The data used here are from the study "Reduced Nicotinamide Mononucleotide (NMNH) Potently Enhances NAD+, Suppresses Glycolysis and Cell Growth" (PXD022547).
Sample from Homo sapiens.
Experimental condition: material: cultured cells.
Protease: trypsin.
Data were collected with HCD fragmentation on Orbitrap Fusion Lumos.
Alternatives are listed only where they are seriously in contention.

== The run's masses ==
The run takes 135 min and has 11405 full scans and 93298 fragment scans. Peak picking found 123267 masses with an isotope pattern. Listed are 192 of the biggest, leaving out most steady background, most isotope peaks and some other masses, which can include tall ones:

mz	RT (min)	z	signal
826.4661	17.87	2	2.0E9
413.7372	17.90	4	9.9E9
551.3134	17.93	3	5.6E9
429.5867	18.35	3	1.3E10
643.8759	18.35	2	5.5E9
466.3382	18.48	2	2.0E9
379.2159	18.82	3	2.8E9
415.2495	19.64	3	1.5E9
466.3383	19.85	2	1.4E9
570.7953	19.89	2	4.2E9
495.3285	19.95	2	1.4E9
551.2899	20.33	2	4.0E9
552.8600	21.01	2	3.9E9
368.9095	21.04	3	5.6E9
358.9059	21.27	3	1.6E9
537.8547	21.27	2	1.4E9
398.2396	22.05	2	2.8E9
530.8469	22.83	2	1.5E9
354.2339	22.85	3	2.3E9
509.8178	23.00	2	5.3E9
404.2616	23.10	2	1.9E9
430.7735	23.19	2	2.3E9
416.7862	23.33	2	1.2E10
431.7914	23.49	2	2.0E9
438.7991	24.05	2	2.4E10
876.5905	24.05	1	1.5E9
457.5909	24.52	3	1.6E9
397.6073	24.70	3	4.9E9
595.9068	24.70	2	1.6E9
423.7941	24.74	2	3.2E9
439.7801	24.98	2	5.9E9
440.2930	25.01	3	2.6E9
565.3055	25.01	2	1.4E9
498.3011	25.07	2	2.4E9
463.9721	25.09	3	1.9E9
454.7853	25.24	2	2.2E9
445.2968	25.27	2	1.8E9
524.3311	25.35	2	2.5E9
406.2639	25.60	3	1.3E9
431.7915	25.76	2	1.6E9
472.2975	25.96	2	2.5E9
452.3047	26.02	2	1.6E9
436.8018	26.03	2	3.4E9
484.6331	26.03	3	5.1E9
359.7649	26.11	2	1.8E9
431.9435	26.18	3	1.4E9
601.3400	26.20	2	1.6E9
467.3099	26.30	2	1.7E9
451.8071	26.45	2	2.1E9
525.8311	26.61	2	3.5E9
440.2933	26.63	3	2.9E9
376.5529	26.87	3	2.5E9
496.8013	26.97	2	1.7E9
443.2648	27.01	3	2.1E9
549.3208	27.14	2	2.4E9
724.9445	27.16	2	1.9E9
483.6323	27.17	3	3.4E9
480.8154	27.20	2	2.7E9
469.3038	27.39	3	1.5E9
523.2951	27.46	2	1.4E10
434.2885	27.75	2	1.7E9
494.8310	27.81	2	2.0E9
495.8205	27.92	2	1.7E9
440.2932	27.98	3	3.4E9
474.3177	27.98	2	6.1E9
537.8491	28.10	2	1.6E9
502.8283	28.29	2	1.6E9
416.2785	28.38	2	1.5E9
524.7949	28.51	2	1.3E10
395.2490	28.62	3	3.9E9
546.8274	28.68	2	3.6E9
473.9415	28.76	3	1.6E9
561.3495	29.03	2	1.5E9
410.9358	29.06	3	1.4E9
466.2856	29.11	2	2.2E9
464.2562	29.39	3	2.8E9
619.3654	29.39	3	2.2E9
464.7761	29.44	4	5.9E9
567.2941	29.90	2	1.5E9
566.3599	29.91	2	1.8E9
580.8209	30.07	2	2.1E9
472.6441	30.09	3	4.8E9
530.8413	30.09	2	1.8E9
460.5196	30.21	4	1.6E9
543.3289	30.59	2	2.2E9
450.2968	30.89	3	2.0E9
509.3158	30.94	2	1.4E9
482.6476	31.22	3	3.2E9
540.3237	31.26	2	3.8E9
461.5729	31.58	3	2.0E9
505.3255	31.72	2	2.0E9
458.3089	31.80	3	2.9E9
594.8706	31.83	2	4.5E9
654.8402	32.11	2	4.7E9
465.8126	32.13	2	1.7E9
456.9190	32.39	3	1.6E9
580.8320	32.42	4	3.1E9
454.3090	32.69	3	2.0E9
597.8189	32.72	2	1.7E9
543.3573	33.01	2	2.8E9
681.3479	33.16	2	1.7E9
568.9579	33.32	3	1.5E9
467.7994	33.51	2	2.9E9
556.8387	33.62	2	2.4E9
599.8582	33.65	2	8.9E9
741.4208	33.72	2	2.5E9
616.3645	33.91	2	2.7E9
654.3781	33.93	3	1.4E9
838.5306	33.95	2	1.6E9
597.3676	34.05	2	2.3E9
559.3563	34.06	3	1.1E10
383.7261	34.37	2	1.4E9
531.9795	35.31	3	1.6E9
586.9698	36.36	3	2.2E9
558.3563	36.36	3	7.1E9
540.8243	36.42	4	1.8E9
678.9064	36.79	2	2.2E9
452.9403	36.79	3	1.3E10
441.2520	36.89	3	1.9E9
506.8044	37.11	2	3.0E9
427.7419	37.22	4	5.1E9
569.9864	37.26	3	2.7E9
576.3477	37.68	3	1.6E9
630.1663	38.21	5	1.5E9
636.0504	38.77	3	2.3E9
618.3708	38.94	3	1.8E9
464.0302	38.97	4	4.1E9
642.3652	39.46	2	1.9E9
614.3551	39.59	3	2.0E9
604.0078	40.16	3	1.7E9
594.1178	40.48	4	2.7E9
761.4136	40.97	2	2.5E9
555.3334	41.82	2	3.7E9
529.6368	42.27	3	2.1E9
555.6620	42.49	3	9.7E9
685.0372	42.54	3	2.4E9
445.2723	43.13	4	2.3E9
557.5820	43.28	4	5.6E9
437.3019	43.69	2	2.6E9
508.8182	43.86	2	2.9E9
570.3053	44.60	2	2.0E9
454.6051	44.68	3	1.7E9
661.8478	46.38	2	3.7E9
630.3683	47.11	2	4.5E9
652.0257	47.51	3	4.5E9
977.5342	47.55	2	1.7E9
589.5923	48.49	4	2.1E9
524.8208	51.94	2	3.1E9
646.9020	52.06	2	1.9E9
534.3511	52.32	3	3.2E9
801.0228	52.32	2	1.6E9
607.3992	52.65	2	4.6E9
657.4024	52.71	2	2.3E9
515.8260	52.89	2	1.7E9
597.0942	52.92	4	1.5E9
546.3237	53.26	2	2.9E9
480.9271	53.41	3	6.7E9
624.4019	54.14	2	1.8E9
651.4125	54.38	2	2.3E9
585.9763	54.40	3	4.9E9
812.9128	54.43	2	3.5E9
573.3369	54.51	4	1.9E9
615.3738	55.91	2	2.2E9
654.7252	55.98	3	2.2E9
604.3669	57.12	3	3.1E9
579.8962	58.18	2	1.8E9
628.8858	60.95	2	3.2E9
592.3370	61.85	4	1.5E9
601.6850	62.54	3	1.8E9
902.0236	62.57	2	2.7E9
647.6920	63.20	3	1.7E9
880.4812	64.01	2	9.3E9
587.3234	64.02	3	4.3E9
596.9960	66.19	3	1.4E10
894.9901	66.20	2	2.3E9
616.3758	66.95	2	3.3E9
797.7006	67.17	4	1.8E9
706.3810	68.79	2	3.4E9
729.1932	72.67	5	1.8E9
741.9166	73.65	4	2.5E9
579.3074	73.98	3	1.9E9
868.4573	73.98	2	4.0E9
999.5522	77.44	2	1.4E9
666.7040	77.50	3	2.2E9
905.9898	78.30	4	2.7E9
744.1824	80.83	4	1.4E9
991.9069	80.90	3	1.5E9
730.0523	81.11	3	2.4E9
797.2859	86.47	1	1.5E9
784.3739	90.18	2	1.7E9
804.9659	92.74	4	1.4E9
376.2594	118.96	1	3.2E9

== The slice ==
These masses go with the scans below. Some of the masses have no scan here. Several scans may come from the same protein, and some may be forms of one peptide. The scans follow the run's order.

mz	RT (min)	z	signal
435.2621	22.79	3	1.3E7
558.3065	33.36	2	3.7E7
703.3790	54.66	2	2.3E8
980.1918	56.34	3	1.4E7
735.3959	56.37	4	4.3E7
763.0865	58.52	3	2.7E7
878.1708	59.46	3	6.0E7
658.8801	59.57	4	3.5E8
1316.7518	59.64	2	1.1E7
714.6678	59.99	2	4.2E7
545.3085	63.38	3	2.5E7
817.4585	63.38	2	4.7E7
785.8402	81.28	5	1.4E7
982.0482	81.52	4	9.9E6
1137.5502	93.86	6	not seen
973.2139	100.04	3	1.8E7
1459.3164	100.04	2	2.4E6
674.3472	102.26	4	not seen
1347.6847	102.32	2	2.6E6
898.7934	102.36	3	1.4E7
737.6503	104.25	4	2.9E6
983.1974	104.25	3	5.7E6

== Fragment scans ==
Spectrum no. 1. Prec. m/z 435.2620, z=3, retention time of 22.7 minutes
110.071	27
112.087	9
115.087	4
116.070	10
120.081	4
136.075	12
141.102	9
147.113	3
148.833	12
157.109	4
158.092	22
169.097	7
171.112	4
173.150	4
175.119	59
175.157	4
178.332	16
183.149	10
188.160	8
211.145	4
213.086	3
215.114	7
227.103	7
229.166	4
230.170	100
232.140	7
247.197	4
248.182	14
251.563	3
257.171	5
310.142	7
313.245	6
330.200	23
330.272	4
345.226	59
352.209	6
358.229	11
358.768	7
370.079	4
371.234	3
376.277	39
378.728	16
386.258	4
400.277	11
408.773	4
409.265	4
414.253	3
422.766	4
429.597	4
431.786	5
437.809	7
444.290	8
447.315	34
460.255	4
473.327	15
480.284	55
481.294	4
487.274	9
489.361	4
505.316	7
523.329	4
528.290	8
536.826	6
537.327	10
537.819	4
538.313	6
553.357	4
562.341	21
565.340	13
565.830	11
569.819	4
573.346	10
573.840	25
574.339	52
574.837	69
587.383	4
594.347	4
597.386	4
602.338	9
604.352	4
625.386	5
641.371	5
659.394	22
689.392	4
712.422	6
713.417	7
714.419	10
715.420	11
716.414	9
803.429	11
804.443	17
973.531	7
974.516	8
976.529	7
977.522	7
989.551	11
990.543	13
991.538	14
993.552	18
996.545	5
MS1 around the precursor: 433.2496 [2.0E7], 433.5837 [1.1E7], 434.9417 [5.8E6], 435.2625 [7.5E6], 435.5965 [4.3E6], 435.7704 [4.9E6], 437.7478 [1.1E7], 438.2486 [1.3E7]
Assigned peaks: {"230.170": "cleaved tag", "175.119": "y1", "345.226": "y3", "480.284": "b4²⁺", "158.092": "y1-NH3", "565.340": "b6²⁺", "715.420": "internal-EK[+229.1629]DL", "358.229": "b1", "602.338": "internal-EK[+229.1629]D", "487.274": "b2", "112.087": "imm R-NH3", "232.140": "y2", "215.114": "y2-NH3", "536.826": "b5²⁺", "157.109": "y1-H2O", "460.255": "y4", "409.265": "y5²⁺", "422.766": "b3²⁺", "414.253": "b3-NH3²⁺"}
Likeliest peptide: [+229.1629]-QEK[+229.1629]DLGR
How sure: 99%
Source protein: TATA element modulatory factor (TMF1, P82094)

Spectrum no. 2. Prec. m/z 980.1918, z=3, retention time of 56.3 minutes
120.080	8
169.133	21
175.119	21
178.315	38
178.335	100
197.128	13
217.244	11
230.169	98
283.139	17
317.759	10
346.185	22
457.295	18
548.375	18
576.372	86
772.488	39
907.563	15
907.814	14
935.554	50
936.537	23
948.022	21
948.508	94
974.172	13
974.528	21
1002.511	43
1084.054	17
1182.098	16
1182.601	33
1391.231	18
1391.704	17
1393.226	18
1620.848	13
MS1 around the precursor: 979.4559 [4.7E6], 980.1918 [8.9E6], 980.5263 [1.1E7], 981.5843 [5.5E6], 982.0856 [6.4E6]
Assigned peaks: {"230.169": "cleaved tag", "576.372": "b3", "935.554": "b6", "1002.511": "y15²⁺", "772.488": "b5", "1182.601": "y18²⁺ 13C", "346.185": "y3", "974.528": "precursor-NH3³⁺", "175.119": "y1", "548.375": "a3", "1084.054": "y16²⁺", "283.139": "internal-PGQ", "1182.098": "y18²⁺", "907.563": "a6", "1620.848": "y11", "974.172": "precursor-H2O³⁺", "120.080": "imm F"}
Likeliest peptide: FAK[+229.1629]PVYPGQTLQTEMWK[+229.1629]EGNR
How sure: 90%
Source protein: Peroxisomal multifunctional enzyme type 2 (HSD17B4, P51659)

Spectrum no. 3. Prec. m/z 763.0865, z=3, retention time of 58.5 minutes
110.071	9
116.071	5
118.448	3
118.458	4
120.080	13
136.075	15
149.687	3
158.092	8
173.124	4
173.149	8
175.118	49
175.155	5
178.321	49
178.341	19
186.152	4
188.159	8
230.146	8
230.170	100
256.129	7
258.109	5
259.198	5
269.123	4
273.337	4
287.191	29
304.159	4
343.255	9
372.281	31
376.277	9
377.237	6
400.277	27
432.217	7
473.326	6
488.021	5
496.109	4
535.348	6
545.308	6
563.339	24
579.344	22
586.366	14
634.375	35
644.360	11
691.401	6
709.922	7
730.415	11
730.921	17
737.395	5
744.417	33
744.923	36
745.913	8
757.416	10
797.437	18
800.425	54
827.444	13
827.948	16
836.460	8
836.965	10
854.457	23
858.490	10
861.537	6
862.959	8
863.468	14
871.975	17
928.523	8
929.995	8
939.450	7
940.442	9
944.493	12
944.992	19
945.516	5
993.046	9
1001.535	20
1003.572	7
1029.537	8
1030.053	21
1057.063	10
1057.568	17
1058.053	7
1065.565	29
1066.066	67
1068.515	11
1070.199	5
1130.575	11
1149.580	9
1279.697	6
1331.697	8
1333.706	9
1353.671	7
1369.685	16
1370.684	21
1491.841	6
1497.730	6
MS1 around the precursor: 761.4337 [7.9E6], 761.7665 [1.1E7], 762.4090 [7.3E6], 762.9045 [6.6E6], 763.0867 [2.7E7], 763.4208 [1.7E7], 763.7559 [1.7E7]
Assigned peaks: {"230.170": "cleaved tag", "800.425": "y7", "175.118": "y1", "744.923": "b9²⁺ 13C", "634.375": "b4", "744.417": "b9²⁺", "372.281": "a2", "287.191": "b1", "400.277": "b2", "563.339": "b3", "854.457": "b6", "579.344": "y8²⁺", "1001.535": "b7", "944.992": "y14²⁺ 13C", "797.437": "b5", "871.975": "b12²⁺", "1057.568": "b15²⁺ 13C", "827.948": "b11-NH3²⁺", "136.075": "imm Y", "863.468": "b12-NH3²⁺", "120.080": "imm F", "827.444": "y12²⁺", "944.493": "y14²⁺", "1130.575": "b8", "836.965": "b11²⁺ 13C", "757.416": "precursor-NH3³⁺", "1057.063": "b15²⁺", "862.959": "y13²⁺", "928.523": "b13²⁺", "158.092": "y1-NH3", "836.460": "b11²⁺", "745.913": "y11²⁺", "432.217": "y3", "256.129": "internal-PSA", "691.401": "internal-GFEK[+229.1629]", "545.308": "y4", "535.348": "a3", "737.395": "y11-NH3²⁺", "259.198": "a1", "258.109": "internal-QQ[+0.9840]", "304.159": "y2"}
Likeliest peptide: [+229.1629]-GIYAYGFEK[+229.1629]PSAIQQ[+0.9840]R
How sure: 90%
Close rivals: [+229.1629]-GIYAYGFEK[+229.1629]PSAIQ[+0.9840]QR (10%)
Source protein: Eukaryotic initiation factor 4A-I (EIF4A1, P60842) (or a close relative)

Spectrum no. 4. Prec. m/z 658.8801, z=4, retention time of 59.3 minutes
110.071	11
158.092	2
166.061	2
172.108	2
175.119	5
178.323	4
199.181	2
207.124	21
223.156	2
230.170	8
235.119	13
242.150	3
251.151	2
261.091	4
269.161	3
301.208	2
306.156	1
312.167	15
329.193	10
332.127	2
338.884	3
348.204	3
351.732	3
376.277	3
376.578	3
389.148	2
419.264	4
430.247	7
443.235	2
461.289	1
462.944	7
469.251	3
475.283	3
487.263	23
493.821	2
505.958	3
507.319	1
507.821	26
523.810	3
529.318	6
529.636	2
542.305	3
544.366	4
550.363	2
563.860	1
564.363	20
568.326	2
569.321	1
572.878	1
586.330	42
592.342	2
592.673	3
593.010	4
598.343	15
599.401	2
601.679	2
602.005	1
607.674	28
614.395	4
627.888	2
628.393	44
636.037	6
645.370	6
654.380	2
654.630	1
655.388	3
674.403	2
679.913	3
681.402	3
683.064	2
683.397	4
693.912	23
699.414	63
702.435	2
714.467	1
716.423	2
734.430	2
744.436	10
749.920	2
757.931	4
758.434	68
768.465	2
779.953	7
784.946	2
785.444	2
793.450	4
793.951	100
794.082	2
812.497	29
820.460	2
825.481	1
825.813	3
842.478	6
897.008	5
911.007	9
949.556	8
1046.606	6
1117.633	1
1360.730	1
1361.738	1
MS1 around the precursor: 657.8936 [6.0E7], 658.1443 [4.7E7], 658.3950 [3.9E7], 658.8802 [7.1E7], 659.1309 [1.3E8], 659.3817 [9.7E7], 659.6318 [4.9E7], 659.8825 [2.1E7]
Assigned peaks: {"793.951": "b10²⁺", "758.434": "b9²⁺", "699.414": "y7", "628.393": "b7²⁺", "586.330": "y6", "812.497": "y8", "607.674": "b12³⁺", "507.821": "b5²⁺", "487.263": "y5", "693.912": "b8²⁺", "207.124": "internal-PH-CO", "564.363": "b6²⁺", "312.167": "y3-NH3", "235.119": "internal-PH", "110.071": "imm H", "329.193": "y3", "911.007": "b12²⁺", "949.556": "y9", "230.170": "cleaved tag", "430.247": "b2", "1046.606": "y10", "842.478": "b11²⁺", "529.318": "b3", "645.370": "b13³⁺", "175.119": "y1", "261.091": "internal-ME", "683.397": "b14³⁺ 13C", "469.251": "y5-H2O", "681.402": "y7-H2O", "523.810": "y10²⁺", "475.283": "y9²⁺", "242.150": "internal-LQ", "348.204": "internal-PHI", "683.064": "b14³⁺", "568.326": "y6-H2O", "785.444": "b10-NH3²⁺", "223.156": "internal-HI-CO", "332.127": "internal-MEA", "654.380": "precursor-H2O⁴⁺", "784.946": "b10-H2O²⁺", "749.920": "b9-NH3²⁺", "158.092": "y1-NH3", "301.208": "b1", "251.151": "internal-HI", "389.148": "internal-QME", "306.156": "internal-APH", "654.630": "precursor-NH3⁴⁺", "461.289": "internal-PHII"}
Likeliest peptide: [+229.1629]-AEVQK[+229.1629]LQMEAPHIIVGTPGR
How sure: 99%
Source protein: Eukaryotic initiation factor 4A-I (EIF4A1, P60842)

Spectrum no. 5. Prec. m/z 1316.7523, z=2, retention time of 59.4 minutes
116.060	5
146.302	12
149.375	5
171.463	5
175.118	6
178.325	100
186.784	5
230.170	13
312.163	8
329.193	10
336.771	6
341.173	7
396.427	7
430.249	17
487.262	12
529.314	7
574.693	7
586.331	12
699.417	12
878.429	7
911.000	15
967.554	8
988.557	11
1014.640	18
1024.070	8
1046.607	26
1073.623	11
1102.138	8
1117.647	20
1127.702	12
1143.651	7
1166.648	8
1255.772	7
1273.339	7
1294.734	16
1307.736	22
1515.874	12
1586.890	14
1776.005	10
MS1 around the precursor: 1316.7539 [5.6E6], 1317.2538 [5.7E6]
Same neutral mass as scan 4, at another charge and at about the same time. The peaks in common include scan 4's b3, b12²⁺, y1, y3, y5, y6, y7 and y10.
Assigned peaks: {"1046.607": "y10", "1307.736": "precursor-H2O²⁺", "1117.647": "y11", "1014.640": "b5", "430.249": "b2", "911.000": "b12²⁺", "1586.890": "b10", "230.170": "cleaved tag", "487.262": "y5", "1127.702": "b6", "1515.874": "b9", "586.331": "y6", "699.417": "y7", "1073.623": "b15²⁺", "988.557": "y16²⁺", "329.193": "y3", "312.163": "y3-NH3", "967.554": "b13²⁺", "1166.648": "y19²⁺", "1102.138": "b16²⁺", "529.314": "b3", "1143.651": "b17-H2O²⁺", "1255.772": "b7", "175.118": "y1"}
Likeliest peptide: [+229.1629]-AEVQK[+229.1629]LQMEAPHIIVGTPGR
How sure: 99%
Source protein: Eukaryotic initiation factor 4A-I (EIF4A1, P60842)

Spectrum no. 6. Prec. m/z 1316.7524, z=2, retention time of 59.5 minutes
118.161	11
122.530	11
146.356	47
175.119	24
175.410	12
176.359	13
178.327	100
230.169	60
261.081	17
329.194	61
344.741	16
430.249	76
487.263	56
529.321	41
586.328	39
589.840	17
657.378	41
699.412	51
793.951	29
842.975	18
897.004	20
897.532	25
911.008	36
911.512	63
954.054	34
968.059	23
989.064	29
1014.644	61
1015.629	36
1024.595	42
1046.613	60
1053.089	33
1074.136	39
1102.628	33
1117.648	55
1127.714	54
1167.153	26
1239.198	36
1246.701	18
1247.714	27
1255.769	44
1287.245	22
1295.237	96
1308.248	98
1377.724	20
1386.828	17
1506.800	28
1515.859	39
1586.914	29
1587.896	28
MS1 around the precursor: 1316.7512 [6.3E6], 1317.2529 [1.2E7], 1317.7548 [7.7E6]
The same precursor as scan 5 and at about the same time. The peaks in common include scan 5's b12²⁺, y1, y3, y5, y6, y7, y10 and y11.
Assigned peaks: {"1308.248": "precursor-NH3²⁺", "430.249": "b2", "911.512": "b12²⁺ 13C", "1014.644": "b5", "329.194": "y3", "1046.613": "y10", "230.169": "cleaved tag", "487.263": "y5", "1117.648": "y11", "1127.714": "b6", "699.412": "y7", "1255.769": "b7", "529.321": "b3", "657.378": "b4", "1515.859": "b9", "586.328": "y6", "911.008": "b12²⁺", "1586.914": "b10", "793.951": "b10²⁺", "1247.714": "y12 13C", "175.119": "y1", "1377.724": "y13", "1246.701": "y12", "1386.828": "b8"}
Likeliest peptide: [+229.1629]-AEVQK[+229.1629]LQMEAPHIIVGTPGR
How sure: 98%
Source protein: Eukaryotic initiation factor 4A-I (EIF4A1, P60842)

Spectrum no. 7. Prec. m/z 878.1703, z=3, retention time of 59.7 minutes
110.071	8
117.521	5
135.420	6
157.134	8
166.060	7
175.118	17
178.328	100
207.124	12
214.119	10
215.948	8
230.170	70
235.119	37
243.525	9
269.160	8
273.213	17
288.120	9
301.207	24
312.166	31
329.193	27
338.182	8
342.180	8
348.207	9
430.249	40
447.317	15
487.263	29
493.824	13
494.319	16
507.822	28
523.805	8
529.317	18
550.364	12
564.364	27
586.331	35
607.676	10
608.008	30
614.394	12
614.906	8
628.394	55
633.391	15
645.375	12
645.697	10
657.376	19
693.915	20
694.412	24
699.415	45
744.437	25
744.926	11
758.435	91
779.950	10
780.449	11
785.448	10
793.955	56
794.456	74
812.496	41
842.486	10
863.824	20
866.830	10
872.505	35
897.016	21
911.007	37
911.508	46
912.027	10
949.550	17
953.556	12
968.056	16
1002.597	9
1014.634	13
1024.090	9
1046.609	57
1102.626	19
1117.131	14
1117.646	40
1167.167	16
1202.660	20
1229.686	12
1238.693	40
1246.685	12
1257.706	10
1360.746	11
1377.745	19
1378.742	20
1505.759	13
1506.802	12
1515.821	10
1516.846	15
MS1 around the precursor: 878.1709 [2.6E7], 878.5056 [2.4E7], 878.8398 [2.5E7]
The same neutral mass as scan 5, in a different charge state and at about the same time. The peaks in common include scan 5's b12²⁺, y1, y3, y5, y6, y7, y10 and y11.
Assigned peaks: {"758.435": "b9²⁺", "794.456": "b10²⁺ 13C", "230.170": "cleaved tag", "1046.609": "y10", "793.955": "b10²⁺", "628.394": "b7²⁺", "911.508": "b12²⁺ 13C", "699.415": "y7", "812.496": "y8", "1117.646": "y11", "430.249": "b2", "911.007": "b12²⁺", "235.119": "internal-PH", "872.505": "precursor-NH3³⁺", "586.331": "y6", "312.166": "y3-NH3", "487.263": "y5", "507.822": "b5²⁺", "564.364": "b6²⁺", "329.193": "y3", "694.412": "b8²⁺ 13C", "301.207": "b1", "693.915": "b8²⁺", "1378.742": "y13 13C", "657.376": "b4", "1377.745": "y13", "529.317": "b3", "949.550": "y9", "273.213": "a1", "175.118": "y1", "1014.634": "b5", "1246.685": "y12", "207.124": "internal-PH-CO", "1229.686": "b19²⁺", "785.448": "b10-NH3²⁺", "842.486": "b11²⁺", "1024.090": "b14²⁺", "523.805": "y10²⁺", "110.071": "imm H"}
Likeliest peptide: [+229.1629]-AEVQK[+229.1629]LQMEAPHIIVGTPGR
How sure: 98%
Source protein: Eukaryotic initiation factor 4A-I (EIF4A1, P60842)

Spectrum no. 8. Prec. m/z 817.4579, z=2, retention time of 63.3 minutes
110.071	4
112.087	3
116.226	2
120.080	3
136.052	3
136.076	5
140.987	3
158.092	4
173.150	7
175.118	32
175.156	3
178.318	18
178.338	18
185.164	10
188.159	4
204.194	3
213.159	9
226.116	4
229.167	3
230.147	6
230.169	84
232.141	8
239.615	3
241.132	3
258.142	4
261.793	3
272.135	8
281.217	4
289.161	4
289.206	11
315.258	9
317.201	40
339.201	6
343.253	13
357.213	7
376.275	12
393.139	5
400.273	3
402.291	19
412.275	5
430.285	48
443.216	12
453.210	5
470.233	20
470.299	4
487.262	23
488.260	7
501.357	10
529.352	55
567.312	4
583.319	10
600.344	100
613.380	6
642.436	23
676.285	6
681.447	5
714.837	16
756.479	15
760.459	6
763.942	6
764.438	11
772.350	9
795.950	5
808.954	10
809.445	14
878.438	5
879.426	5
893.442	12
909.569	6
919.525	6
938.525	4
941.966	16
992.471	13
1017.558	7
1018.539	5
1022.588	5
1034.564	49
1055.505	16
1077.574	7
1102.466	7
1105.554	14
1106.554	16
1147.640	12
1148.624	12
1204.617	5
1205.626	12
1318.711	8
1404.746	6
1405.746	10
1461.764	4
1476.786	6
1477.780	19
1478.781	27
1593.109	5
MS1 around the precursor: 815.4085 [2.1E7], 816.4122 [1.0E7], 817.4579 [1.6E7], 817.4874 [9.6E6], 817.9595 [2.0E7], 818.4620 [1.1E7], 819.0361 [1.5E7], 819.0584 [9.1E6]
Assigned peaks: {"600.344": "y5", "230.169": "cleaved tag", "529.352": "b3", "1034.564": "b7", "430.285": "b2", "317.201": "b1", "175.118": "y1", "487.262": "y4", "642.436": "b4", "470.233": "y4-NH3", "402.291": "a2", "1106.554": "y9 13C", "756.479": "b5", "1105.554": "y9", "992.471": "y8", "1147.640": "b8", "289.206": "a1", "583.319": "y5-NH3", "185.164": "internal-LV-CO", "501.357": "a3", "213.159": "internal-LV", "272.135": "y2-NH3", "136.076": "imm Y", "393.139": "internal-NYD", "412.275": "b2-H2O", "1204.617": "y10", "878.438": "y7", "158.092": "y1-NH3", "289.161": "y2", "112.087": "imm R-NH3"}
Likeliest peptide: [+229.1629]-SLVINYDLPTNR
How sure: 99%
Source protein: Eukaryotic initiation factor 4A-I (EIF4A1, P60842) (or a close relative)

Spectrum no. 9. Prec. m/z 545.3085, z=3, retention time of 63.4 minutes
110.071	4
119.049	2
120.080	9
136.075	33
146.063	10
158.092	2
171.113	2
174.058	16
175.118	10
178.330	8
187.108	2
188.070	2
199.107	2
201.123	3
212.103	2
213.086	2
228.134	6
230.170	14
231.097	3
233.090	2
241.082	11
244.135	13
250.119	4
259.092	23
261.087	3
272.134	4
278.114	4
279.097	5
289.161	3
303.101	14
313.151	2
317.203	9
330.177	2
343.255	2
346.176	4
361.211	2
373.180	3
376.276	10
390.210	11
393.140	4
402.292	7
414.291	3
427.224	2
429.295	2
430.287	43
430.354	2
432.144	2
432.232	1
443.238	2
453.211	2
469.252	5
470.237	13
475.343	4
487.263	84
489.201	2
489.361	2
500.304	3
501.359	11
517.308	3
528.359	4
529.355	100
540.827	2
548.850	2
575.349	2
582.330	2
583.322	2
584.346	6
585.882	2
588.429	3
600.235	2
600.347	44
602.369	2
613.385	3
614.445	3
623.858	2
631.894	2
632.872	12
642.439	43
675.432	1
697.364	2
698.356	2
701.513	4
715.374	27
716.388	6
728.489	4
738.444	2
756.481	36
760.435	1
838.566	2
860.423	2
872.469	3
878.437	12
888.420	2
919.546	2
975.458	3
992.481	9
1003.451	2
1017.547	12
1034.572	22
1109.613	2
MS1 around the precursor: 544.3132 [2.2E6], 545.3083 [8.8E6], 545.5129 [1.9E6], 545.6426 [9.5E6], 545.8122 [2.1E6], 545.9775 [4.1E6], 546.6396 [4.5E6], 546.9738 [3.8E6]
Same neutral mass as scan 8, in a different charge state and at about the same time. Recurring here: scan 8's b5, b7, y1, y2, y4, y5, y7 and y8.
Assigned peaks: {"529.355": "b3", "487.263": "y4", "600.347": "y5", "430.287": "b2", "642.439": "b4", "756.481": "b5", "136.075": "imm Y", "715.374": "y6", "1034.572": "b7", "230.170": "cleaved tag", "244.135": "y4²⁺", "470.237": "y4-NH3", "1017.547": "b7-NH3", "878.437": "y7", "501.359": "a3", "390.210": "y3", "175.118": "y1", "992.481": "y8", "317.203": "b1", "402.292": "a2", "228.134": "internal-IN", "279.097": "internal-YD", "469.252": "y4-H2O", "250.119": "internal-NY-CO", "278.114": "internal-NY", "272.134": "y2-NH3", "728.489": "a5", "393.140": "internal-NYD", "289.161": "y2", "373.180": "y3-NH3", "614.445": "a4", "975.458": "y8-NH3", "583.322": "y5-NH3", "919.546": "b6", "158.092": "y1-NH3", "171.113": "internal-PT-CO", "697.364": "y6-H2O", "199.107": "internal-PT", "860.423": "y7-H2O", "313.151": "internal-PTN"}
Likeliest peptide: [+229.1629]-SLVINYDLPTNR
How sure: 99%
Source protein: Eukaryotic initiation factor 4A-I (EIF4A1, P60842) (or a close relative)

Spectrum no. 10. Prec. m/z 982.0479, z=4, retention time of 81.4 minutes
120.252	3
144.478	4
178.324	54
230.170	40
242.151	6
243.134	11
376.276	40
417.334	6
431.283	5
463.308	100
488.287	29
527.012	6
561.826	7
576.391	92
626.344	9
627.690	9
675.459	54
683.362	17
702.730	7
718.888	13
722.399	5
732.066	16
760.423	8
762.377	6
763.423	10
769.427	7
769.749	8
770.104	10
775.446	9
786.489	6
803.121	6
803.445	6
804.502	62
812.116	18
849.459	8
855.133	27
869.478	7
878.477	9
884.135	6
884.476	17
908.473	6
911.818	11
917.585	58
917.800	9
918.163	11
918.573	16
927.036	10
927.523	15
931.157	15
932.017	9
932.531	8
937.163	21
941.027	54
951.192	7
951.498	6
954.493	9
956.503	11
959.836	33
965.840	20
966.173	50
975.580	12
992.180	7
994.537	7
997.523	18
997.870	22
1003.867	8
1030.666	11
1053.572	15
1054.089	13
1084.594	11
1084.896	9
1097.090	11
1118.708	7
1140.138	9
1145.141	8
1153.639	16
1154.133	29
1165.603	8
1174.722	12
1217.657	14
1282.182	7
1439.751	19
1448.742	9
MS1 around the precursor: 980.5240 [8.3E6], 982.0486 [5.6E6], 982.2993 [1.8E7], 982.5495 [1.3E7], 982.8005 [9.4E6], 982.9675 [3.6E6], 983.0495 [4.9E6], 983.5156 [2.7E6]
Assigned peaks: {"463.308": "y2", "576.391": "y3", "804.502": "y5", "917.585": "y6", "675.459": "y4", "941.027": "b10²⁺", "966.173": "b20³⁺ 13C", "376.276": "y1", "230.170": "cleaved tag", "1154.133": "b14²⁺ 13C", "488.287": "b4²⁺", "855.133": "b16³⁺", "965.840": "b20³⁺", "1439.751": "b20-NH3²⁺", "812.116": "b15³⁺", "884.476": "b17³⁺ 13C", "683.362": "b7²⁺", "1153.639": "b14²⁺", "1053.572": "b12²⁺", "1217.657": "b15²⁺", "718.888": "b8²⁺", "1174.722": "y9", "975.580": "b4", "1030.666": "y7", "243.134": "internal-IE", "1097.090": "b13²⁺", "626.344": "b6²⁺", "627.690": "b10³⁺", "932.017": "b10-H2O²⁺", "1145.141": "b14-NH3²⁺", "1282.182": "b16²⁺", "702.730": "b12³⁺", "769.427": "b14³⁺", "561.826": "b5²⁺", "884.135": "b17³⁺", "786.489": "y5-H2O", "242.151": "internal-IQ"}
Likeliest peptide: [+229.1629]-K[+229.1629]IC[+57.0215]DFENASK[+229.1629]PQSIQESTGSIIEVLSK[+229.1629]
How sure: 99%
Source protein: Peroxisomal multifunctional enzyme type 2 (HSD17B4, P51659)

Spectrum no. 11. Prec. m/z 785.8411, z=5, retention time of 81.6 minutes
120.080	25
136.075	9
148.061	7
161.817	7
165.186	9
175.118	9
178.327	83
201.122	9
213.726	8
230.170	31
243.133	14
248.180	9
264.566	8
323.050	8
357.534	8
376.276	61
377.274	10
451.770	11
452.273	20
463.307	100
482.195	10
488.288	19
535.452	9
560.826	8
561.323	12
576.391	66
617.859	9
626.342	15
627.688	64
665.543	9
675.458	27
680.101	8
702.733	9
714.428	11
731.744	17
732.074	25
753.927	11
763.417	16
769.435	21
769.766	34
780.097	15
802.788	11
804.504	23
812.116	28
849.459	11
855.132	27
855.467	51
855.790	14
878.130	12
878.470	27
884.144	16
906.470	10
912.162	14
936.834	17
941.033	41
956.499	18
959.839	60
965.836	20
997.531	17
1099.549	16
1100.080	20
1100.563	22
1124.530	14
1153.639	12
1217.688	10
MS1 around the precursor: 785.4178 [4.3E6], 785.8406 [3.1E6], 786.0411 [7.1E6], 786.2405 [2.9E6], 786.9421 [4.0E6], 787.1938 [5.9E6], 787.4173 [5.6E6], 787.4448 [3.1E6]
The same neutral mass as scan 10, in a different charge state and at about the same time. Recurring here: that scan's b16³⁺, b17³⁺, b20³⁺, y1, y2, y3, y4 and y5.
Assigned peaks: {"463.307": "y2", "576.391": "y3", "627.688": "b10³⁺", "376.276": "y1", "855.467": "b16³⁺ 13C", "941.033": "b10²⁺", "769.766": "b14³⁺ 13C", "230.170": "cleaved tag", "812.116": "b15³⁺", "855.132": "b16³⁺", "675.458": "y4", "732.074": "b13³⁺ 13C", "120.080": "imm F", "804.504": "y5", "769.435": "b14³⁺", "965.836": "b20³⁺", "488.288": "b4²⁺", "936.834": "b19³⁺", "731.744": "b13³⁺", "884.144": "b17³⁺", "626.342": "b6²⁺", "243.133": "internal-IE", "1153.639": "b14²⁺", "1217.688": "b15²⁺", "702.733": "b12³⁺", "201.122": "internal-SI"}
Likeliest peptide: [+229.1629]-K[+229.1629]IC[+57.0215]DFENASK[+229.1629]PQSIQESTGSIIEVLSK[+229.1629]
How sure: 99%
Source protein: Peroxisomal multifunctional enzyme type 2 (HSD17B4, P51659)

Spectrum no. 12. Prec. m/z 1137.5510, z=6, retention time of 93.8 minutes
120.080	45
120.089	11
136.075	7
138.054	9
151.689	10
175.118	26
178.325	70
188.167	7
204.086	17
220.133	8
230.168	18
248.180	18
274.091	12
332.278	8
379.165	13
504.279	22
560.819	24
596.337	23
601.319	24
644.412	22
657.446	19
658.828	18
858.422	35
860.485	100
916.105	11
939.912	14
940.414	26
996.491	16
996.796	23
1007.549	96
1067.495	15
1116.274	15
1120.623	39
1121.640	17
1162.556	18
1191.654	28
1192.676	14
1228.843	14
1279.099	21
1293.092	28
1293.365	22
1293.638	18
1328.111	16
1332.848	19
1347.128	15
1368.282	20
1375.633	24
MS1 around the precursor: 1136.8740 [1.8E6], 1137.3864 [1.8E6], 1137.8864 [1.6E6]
Assigned peaks: -
Likeliest peptide: no peptide assigned

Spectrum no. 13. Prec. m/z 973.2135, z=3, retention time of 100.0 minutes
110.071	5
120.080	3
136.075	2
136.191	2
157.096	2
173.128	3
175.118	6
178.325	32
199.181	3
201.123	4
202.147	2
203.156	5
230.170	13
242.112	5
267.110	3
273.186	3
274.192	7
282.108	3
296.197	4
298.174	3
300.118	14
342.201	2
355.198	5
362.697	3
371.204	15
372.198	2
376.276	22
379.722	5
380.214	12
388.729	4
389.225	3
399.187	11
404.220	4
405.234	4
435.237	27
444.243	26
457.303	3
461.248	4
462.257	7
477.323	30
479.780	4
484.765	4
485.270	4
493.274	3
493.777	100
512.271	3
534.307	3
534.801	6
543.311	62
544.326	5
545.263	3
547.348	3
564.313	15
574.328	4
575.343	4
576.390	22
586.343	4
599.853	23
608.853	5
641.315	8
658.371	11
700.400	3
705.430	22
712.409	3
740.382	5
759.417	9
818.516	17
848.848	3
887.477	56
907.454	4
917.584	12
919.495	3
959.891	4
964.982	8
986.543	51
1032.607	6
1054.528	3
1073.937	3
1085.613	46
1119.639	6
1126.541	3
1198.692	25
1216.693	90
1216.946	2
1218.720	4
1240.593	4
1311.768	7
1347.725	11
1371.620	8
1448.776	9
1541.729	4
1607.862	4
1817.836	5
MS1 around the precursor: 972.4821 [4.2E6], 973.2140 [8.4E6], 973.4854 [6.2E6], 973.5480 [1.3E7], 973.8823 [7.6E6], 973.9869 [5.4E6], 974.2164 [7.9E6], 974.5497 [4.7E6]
Assigned peaks: {"1216.693": "y9", "887.477": "b6", "986.543": "b7", "1085.613": "b8", "477.323": "y2", "1198.692": "b9", "599.853": "y9-H2O²⁺", "576.390": "y3", "376.276": "y1", "705.430": "y4", "818.516": "y5", "300.118": "internal-PSD", "230.170": "cleaved tag", "917.584": "y6", "1347.725": "y10", "658.371": "b4", "399.187": "internal-PSDV", "759.417": "b5", "1448.776": "y11", "641.315": "internal-PSDVLE", "1311.768": "b10", "1119.639": "y8", "1032.607": "y7", "544.326": "b3", "608.853": "y9²⁺", "201.123": "internal-LS", "282.108": "internal-PSD-H2O", "512.271": "internal-PSDVL", "173.128": "internal-LS-CO", "342.201": "internal-VLE"}
Likeliest peptide: [+229.1629]-LNSNTQVVLLSATMPSDVLEVTK[+229.1629]
How sure: 99%
Source protein: Eukaryotic initiation factor 4A-I (EIF4A1, P60842)

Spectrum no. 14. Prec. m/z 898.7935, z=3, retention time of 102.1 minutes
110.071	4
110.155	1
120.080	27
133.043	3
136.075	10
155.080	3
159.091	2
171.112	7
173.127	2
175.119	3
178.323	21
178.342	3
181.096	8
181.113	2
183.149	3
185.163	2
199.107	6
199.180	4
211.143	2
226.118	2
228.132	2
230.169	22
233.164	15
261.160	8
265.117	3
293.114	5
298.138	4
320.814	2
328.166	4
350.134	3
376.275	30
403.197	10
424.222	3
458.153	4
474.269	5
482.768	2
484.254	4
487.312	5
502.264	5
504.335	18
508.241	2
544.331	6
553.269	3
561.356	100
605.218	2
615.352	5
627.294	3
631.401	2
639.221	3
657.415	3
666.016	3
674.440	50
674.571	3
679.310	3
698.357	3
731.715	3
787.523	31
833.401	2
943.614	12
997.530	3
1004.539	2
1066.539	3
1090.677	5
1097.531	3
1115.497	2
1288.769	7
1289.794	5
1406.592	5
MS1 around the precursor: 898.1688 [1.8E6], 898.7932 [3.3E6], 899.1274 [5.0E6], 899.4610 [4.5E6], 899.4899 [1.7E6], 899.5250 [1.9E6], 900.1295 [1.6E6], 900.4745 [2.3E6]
Assigned peaks: {"561.356": "y3", "674.440": "y4", "787.523": "y5", "376.275": "y1", "120.080": "imm F", "230.169": "cleaved tag", "504.335": "y2", "233.164": "a2", "943.614": "y7", "136.075": "imm Y", "403.197": "internal-PTFG", "181.096": "internal-PT-H2O", "261.160": "b2", "171.112": "internal-IG", "199.107": "internal-PT", "544.331": "y3-NH3", "502.264": "internal-PTFGV", "487.312": "y2-NH3", "615.352": "internal-PTFGVI", "1406.592": "b12", "293.114": "internal-YE", "1090.677": "y8", "657.415": "y4-NH3", "424.222": "b3", "265.117": "internal-YE-CO", "553.269": "b4", "679.310": "b6-H2O", "350.134": "internal-YEG", "133.043": "imm C(cam)", "183.149": "internal-LP-CO", "211.143": "internal-LP"}
Likeliest peptide: FIYEGSSDFSC[+57.0215]LPTFGVIIGQK[+229.1629]
How sure: 99%
Source protein: Peroxisomal multifunctional enzyme type 2 (HSD17B4, P51659)

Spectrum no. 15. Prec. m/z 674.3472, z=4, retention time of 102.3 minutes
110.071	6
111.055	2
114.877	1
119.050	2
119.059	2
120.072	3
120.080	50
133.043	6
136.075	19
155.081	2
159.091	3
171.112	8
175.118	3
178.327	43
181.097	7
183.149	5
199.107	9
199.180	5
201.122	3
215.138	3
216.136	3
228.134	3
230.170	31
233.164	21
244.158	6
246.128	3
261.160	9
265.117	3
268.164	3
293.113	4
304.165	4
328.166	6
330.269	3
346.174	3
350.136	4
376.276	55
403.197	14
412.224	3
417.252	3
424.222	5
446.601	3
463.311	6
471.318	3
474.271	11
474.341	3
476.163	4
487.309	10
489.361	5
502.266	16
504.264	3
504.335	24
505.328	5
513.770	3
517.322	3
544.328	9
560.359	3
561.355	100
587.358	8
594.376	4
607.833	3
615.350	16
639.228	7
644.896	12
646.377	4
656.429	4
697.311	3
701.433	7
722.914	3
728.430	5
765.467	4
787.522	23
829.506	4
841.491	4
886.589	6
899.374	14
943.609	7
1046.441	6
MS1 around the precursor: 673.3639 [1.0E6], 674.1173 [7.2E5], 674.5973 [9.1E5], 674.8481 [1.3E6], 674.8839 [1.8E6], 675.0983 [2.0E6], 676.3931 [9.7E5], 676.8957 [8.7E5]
Same neutral mass as scan 14, at another charge and at about the same time. The peaks in common include that scan's b2, b3, y1, y2, y3, y5 and y7.
Assigned peaks: {"561.355": "y3", "376.276": "y1", "120.080": "imm F", "230.170": "cleaved tag", "504.335": "y2", "787.522": "y5", "233.164": "a2", "136.075": "imm Y", "615.350": "internal-PTFGVI", "502.266": "internal-PTFGV", "403.197": "internal-PTFG", "899.374": "b8", "644.896": "y10²⁺", "487.309": "y2-NH3", "261.160": "b2", "544.328": "y3-NH3", "199.107": "internal-PT", "171.112": "internal-IG", "587.358": "y9-H2O²⁺", "701.433": "y11²⁺", "943.609": "y7", "181.097": "internal-PT-H2O", "328.166": "internal-PTF-H2O", "244.158": "y2-NH3²⁺", "1046.441": "b9", "133.043": "imm C(cam)", "886.589": "y6", "424.222": "b3", "293.113": "internal-YE", "656.429": "y4-H2O", "304.165": "internal-FGV", "350.136": "internal-YEG", "346.174": "internal-PTF", "697.311": "b6", "417.252": "internal-FGVI", "265.117": "internal-YE-CO"}
Likeliest peptide: FIYEGSSDFSC[+57.0215]LPTFGVIIGQK[+229.1629]
How sure: 99%
Source protein: Peroxisomal multifunctional enzyme type 2 (HSD17B4, P51659)

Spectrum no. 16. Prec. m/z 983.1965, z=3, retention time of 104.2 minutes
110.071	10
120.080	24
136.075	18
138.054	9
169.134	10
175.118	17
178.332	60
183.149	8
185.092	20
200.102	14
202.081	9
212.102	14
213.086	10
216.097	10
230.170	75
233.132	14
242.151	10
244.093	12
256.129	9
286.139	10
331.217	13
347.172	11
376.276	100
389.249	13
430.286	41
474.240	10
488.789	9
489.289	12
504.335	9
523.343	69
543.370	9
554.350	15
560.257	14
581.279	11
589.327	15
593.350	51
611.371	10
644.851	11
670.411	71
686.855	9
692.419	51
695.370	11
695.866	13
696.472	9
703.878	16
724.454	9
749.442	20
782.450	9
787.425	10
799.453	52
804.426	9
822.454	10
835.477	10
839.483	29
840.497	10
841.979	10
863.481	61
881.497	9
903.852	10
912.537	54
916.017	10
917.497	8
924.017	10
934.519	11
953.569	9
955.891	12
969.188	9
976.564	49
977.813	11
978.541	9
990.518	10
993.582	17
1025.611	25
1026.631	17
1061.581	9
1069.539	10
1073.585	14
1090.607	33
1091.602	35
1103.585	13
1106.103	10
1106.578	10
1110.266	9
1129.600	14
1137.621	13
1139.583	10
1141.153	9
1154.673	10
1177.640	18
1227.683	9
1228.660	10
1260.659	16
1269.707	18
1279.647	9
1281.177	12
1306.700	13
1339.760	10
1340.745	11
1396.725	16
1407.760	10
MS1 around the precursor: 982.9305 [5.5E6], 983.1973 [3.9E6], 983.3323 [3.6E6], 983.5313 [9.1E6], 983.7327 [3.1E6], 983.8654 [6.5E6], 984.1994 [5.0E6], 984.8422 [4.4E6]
Assigned peaks: {"376.276": "y1", "230.170": "cleaved tag", "670.411": "y3", "523.343": "y2", "863.481": "b6", "912.537": "y5", "799.453": "y4", "593.350": "b3", "692.419": "b4", "976.564": "b7", "430.286": "b2", "1091.602": "b8 13C", "1090.607": "b8", "120.080": "imm F", "749.442": "b5", "136.075": "imm Y", "1177.640": "b9", "1073.585": "b8-NH3", "331.217": "b1", "244.093": "internal-DQ", "216.097": "internal-SQ", "242.151": "internal-QL", "202.081": "internal-NS"}
Likeliest peptide: [+229.1629]-TVYVGNLNSQTTTADQLLEFFK[+229.1629]
How sure: 99%
Source protein: Isoform 2 of Splicing regulatory glutamine/lysine-rich protein 1 (SREK1, Q8WXA9-2) (or a close relative)

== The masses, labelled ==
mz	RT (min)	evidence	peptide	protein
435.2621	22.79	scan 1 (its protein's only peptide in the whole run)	[+229.1629]-QEK[+229.1629]DLGR	TMF1 (rests on one peptide)
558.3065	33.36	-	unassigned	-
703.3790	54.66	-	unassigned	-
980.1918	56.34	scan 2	FAK[+229.1629]PVYPGQTLQTEMWK[+229.1629]EGNR	HSD17B4
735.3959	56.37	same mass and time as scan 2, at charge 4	FAK[+229.1629]PVYPGQTLQTEMWK[+229.1629]EGNR	HSD17B4
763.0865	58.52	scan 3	[+229.1629]-GIYAYGFEK[+229.1629]PSAIQQ[+0.9840]R (site uncertain)	EIF4A1 (or a close relative)
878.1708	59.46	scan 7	[+229.1629]-AEVQK[+229.1629]LQMEAPHIIVGTPGR	EIF4A1
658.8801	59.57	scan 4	[+229.1629]-AEVQK[+229.1629]LQMEAPHIIVGTPGR	EIF4A1
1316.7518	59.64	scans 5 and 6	[+229.1629]-AEVQK[+229.1629]LQMEAPHIIVGTPGR	EIF4A1
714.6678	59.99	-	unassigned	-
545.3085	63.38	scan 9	[+229.1629]-SLVINYDLPTNR	EIF4A1 (or a close relative)
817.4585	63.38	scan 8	[+229.1629]-SLVINYDLPTNR	EIF4A1 (or a close relative)
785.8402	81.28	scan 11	[+229.1629]-K[+229.1629]IC[+57.0215]DFENASK[+229.1629]PQSIQESTGSIIEVLSK[+229.1629]	HSD17B4
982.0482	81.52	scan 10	[+229.1629]-K[+229.1629]IC[+57.0215]DFENASK[+229.1629]PQSIQESTGSIIEVLSK[+229.1629]	HSD17B4
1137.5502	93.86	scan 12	unassigned	-
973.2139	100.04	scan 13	[+229.1629]-LNSNTQVVLLSATMPSDVLEVTK[+229.1629]	EIF4A1
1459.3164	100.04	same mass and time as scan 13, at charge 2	[+229.1629]-LNSNTQVVLLSATMPSDVLEVTK[+229.1629]	EIF4A1
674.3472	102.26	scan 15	FIYEGSSDFSC[+57.0215]LPTFGVIIGQK[+229.1629]	HSD17B4
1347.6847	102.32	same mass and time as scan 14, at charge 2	FIYEGSSDFSC[+57.0215]LPTFGVIIGQK[+229.1629]	HSD17B4
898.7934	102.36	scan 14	FIYEGSSDFSC[+57.0215]LPTFGVIIGQK[+229.1629]	HSD17B4
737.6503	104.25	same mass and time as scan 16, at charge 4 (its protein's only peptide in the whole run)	[+229.1629]-TVYVGNLNSQTTTADQLLEFFK[+229.1629]	SREK1 (or a close relative) (rests on one peptide)
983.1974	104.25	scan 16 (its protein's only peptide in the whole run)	[+229.1629]-TVYVGNLNSQTTTADQLLEFFK[+229.1629]	SREK1 (or a close relative) (rests on one peptide)

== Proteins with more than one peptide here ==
- Scans 2, 10, 11, 14 and 15: 3 peptides of Peroxisomal multifunctional enzyme type 2 (HSD17B4, P51659). These scans cover residues 275-301, 363-384 and 563-583 of its 736 residues.
- Scans 3, 4, 5, 6, 7, 8, 9 and 13: 4 peptides of Eukaryotic initiation factor 4A-I (EIF4A1, P60842). These scans cover residues 46-61, 142-161, 203-225 and 342-353 of its 406 residues. 2 of the peptides could also come from a close relative.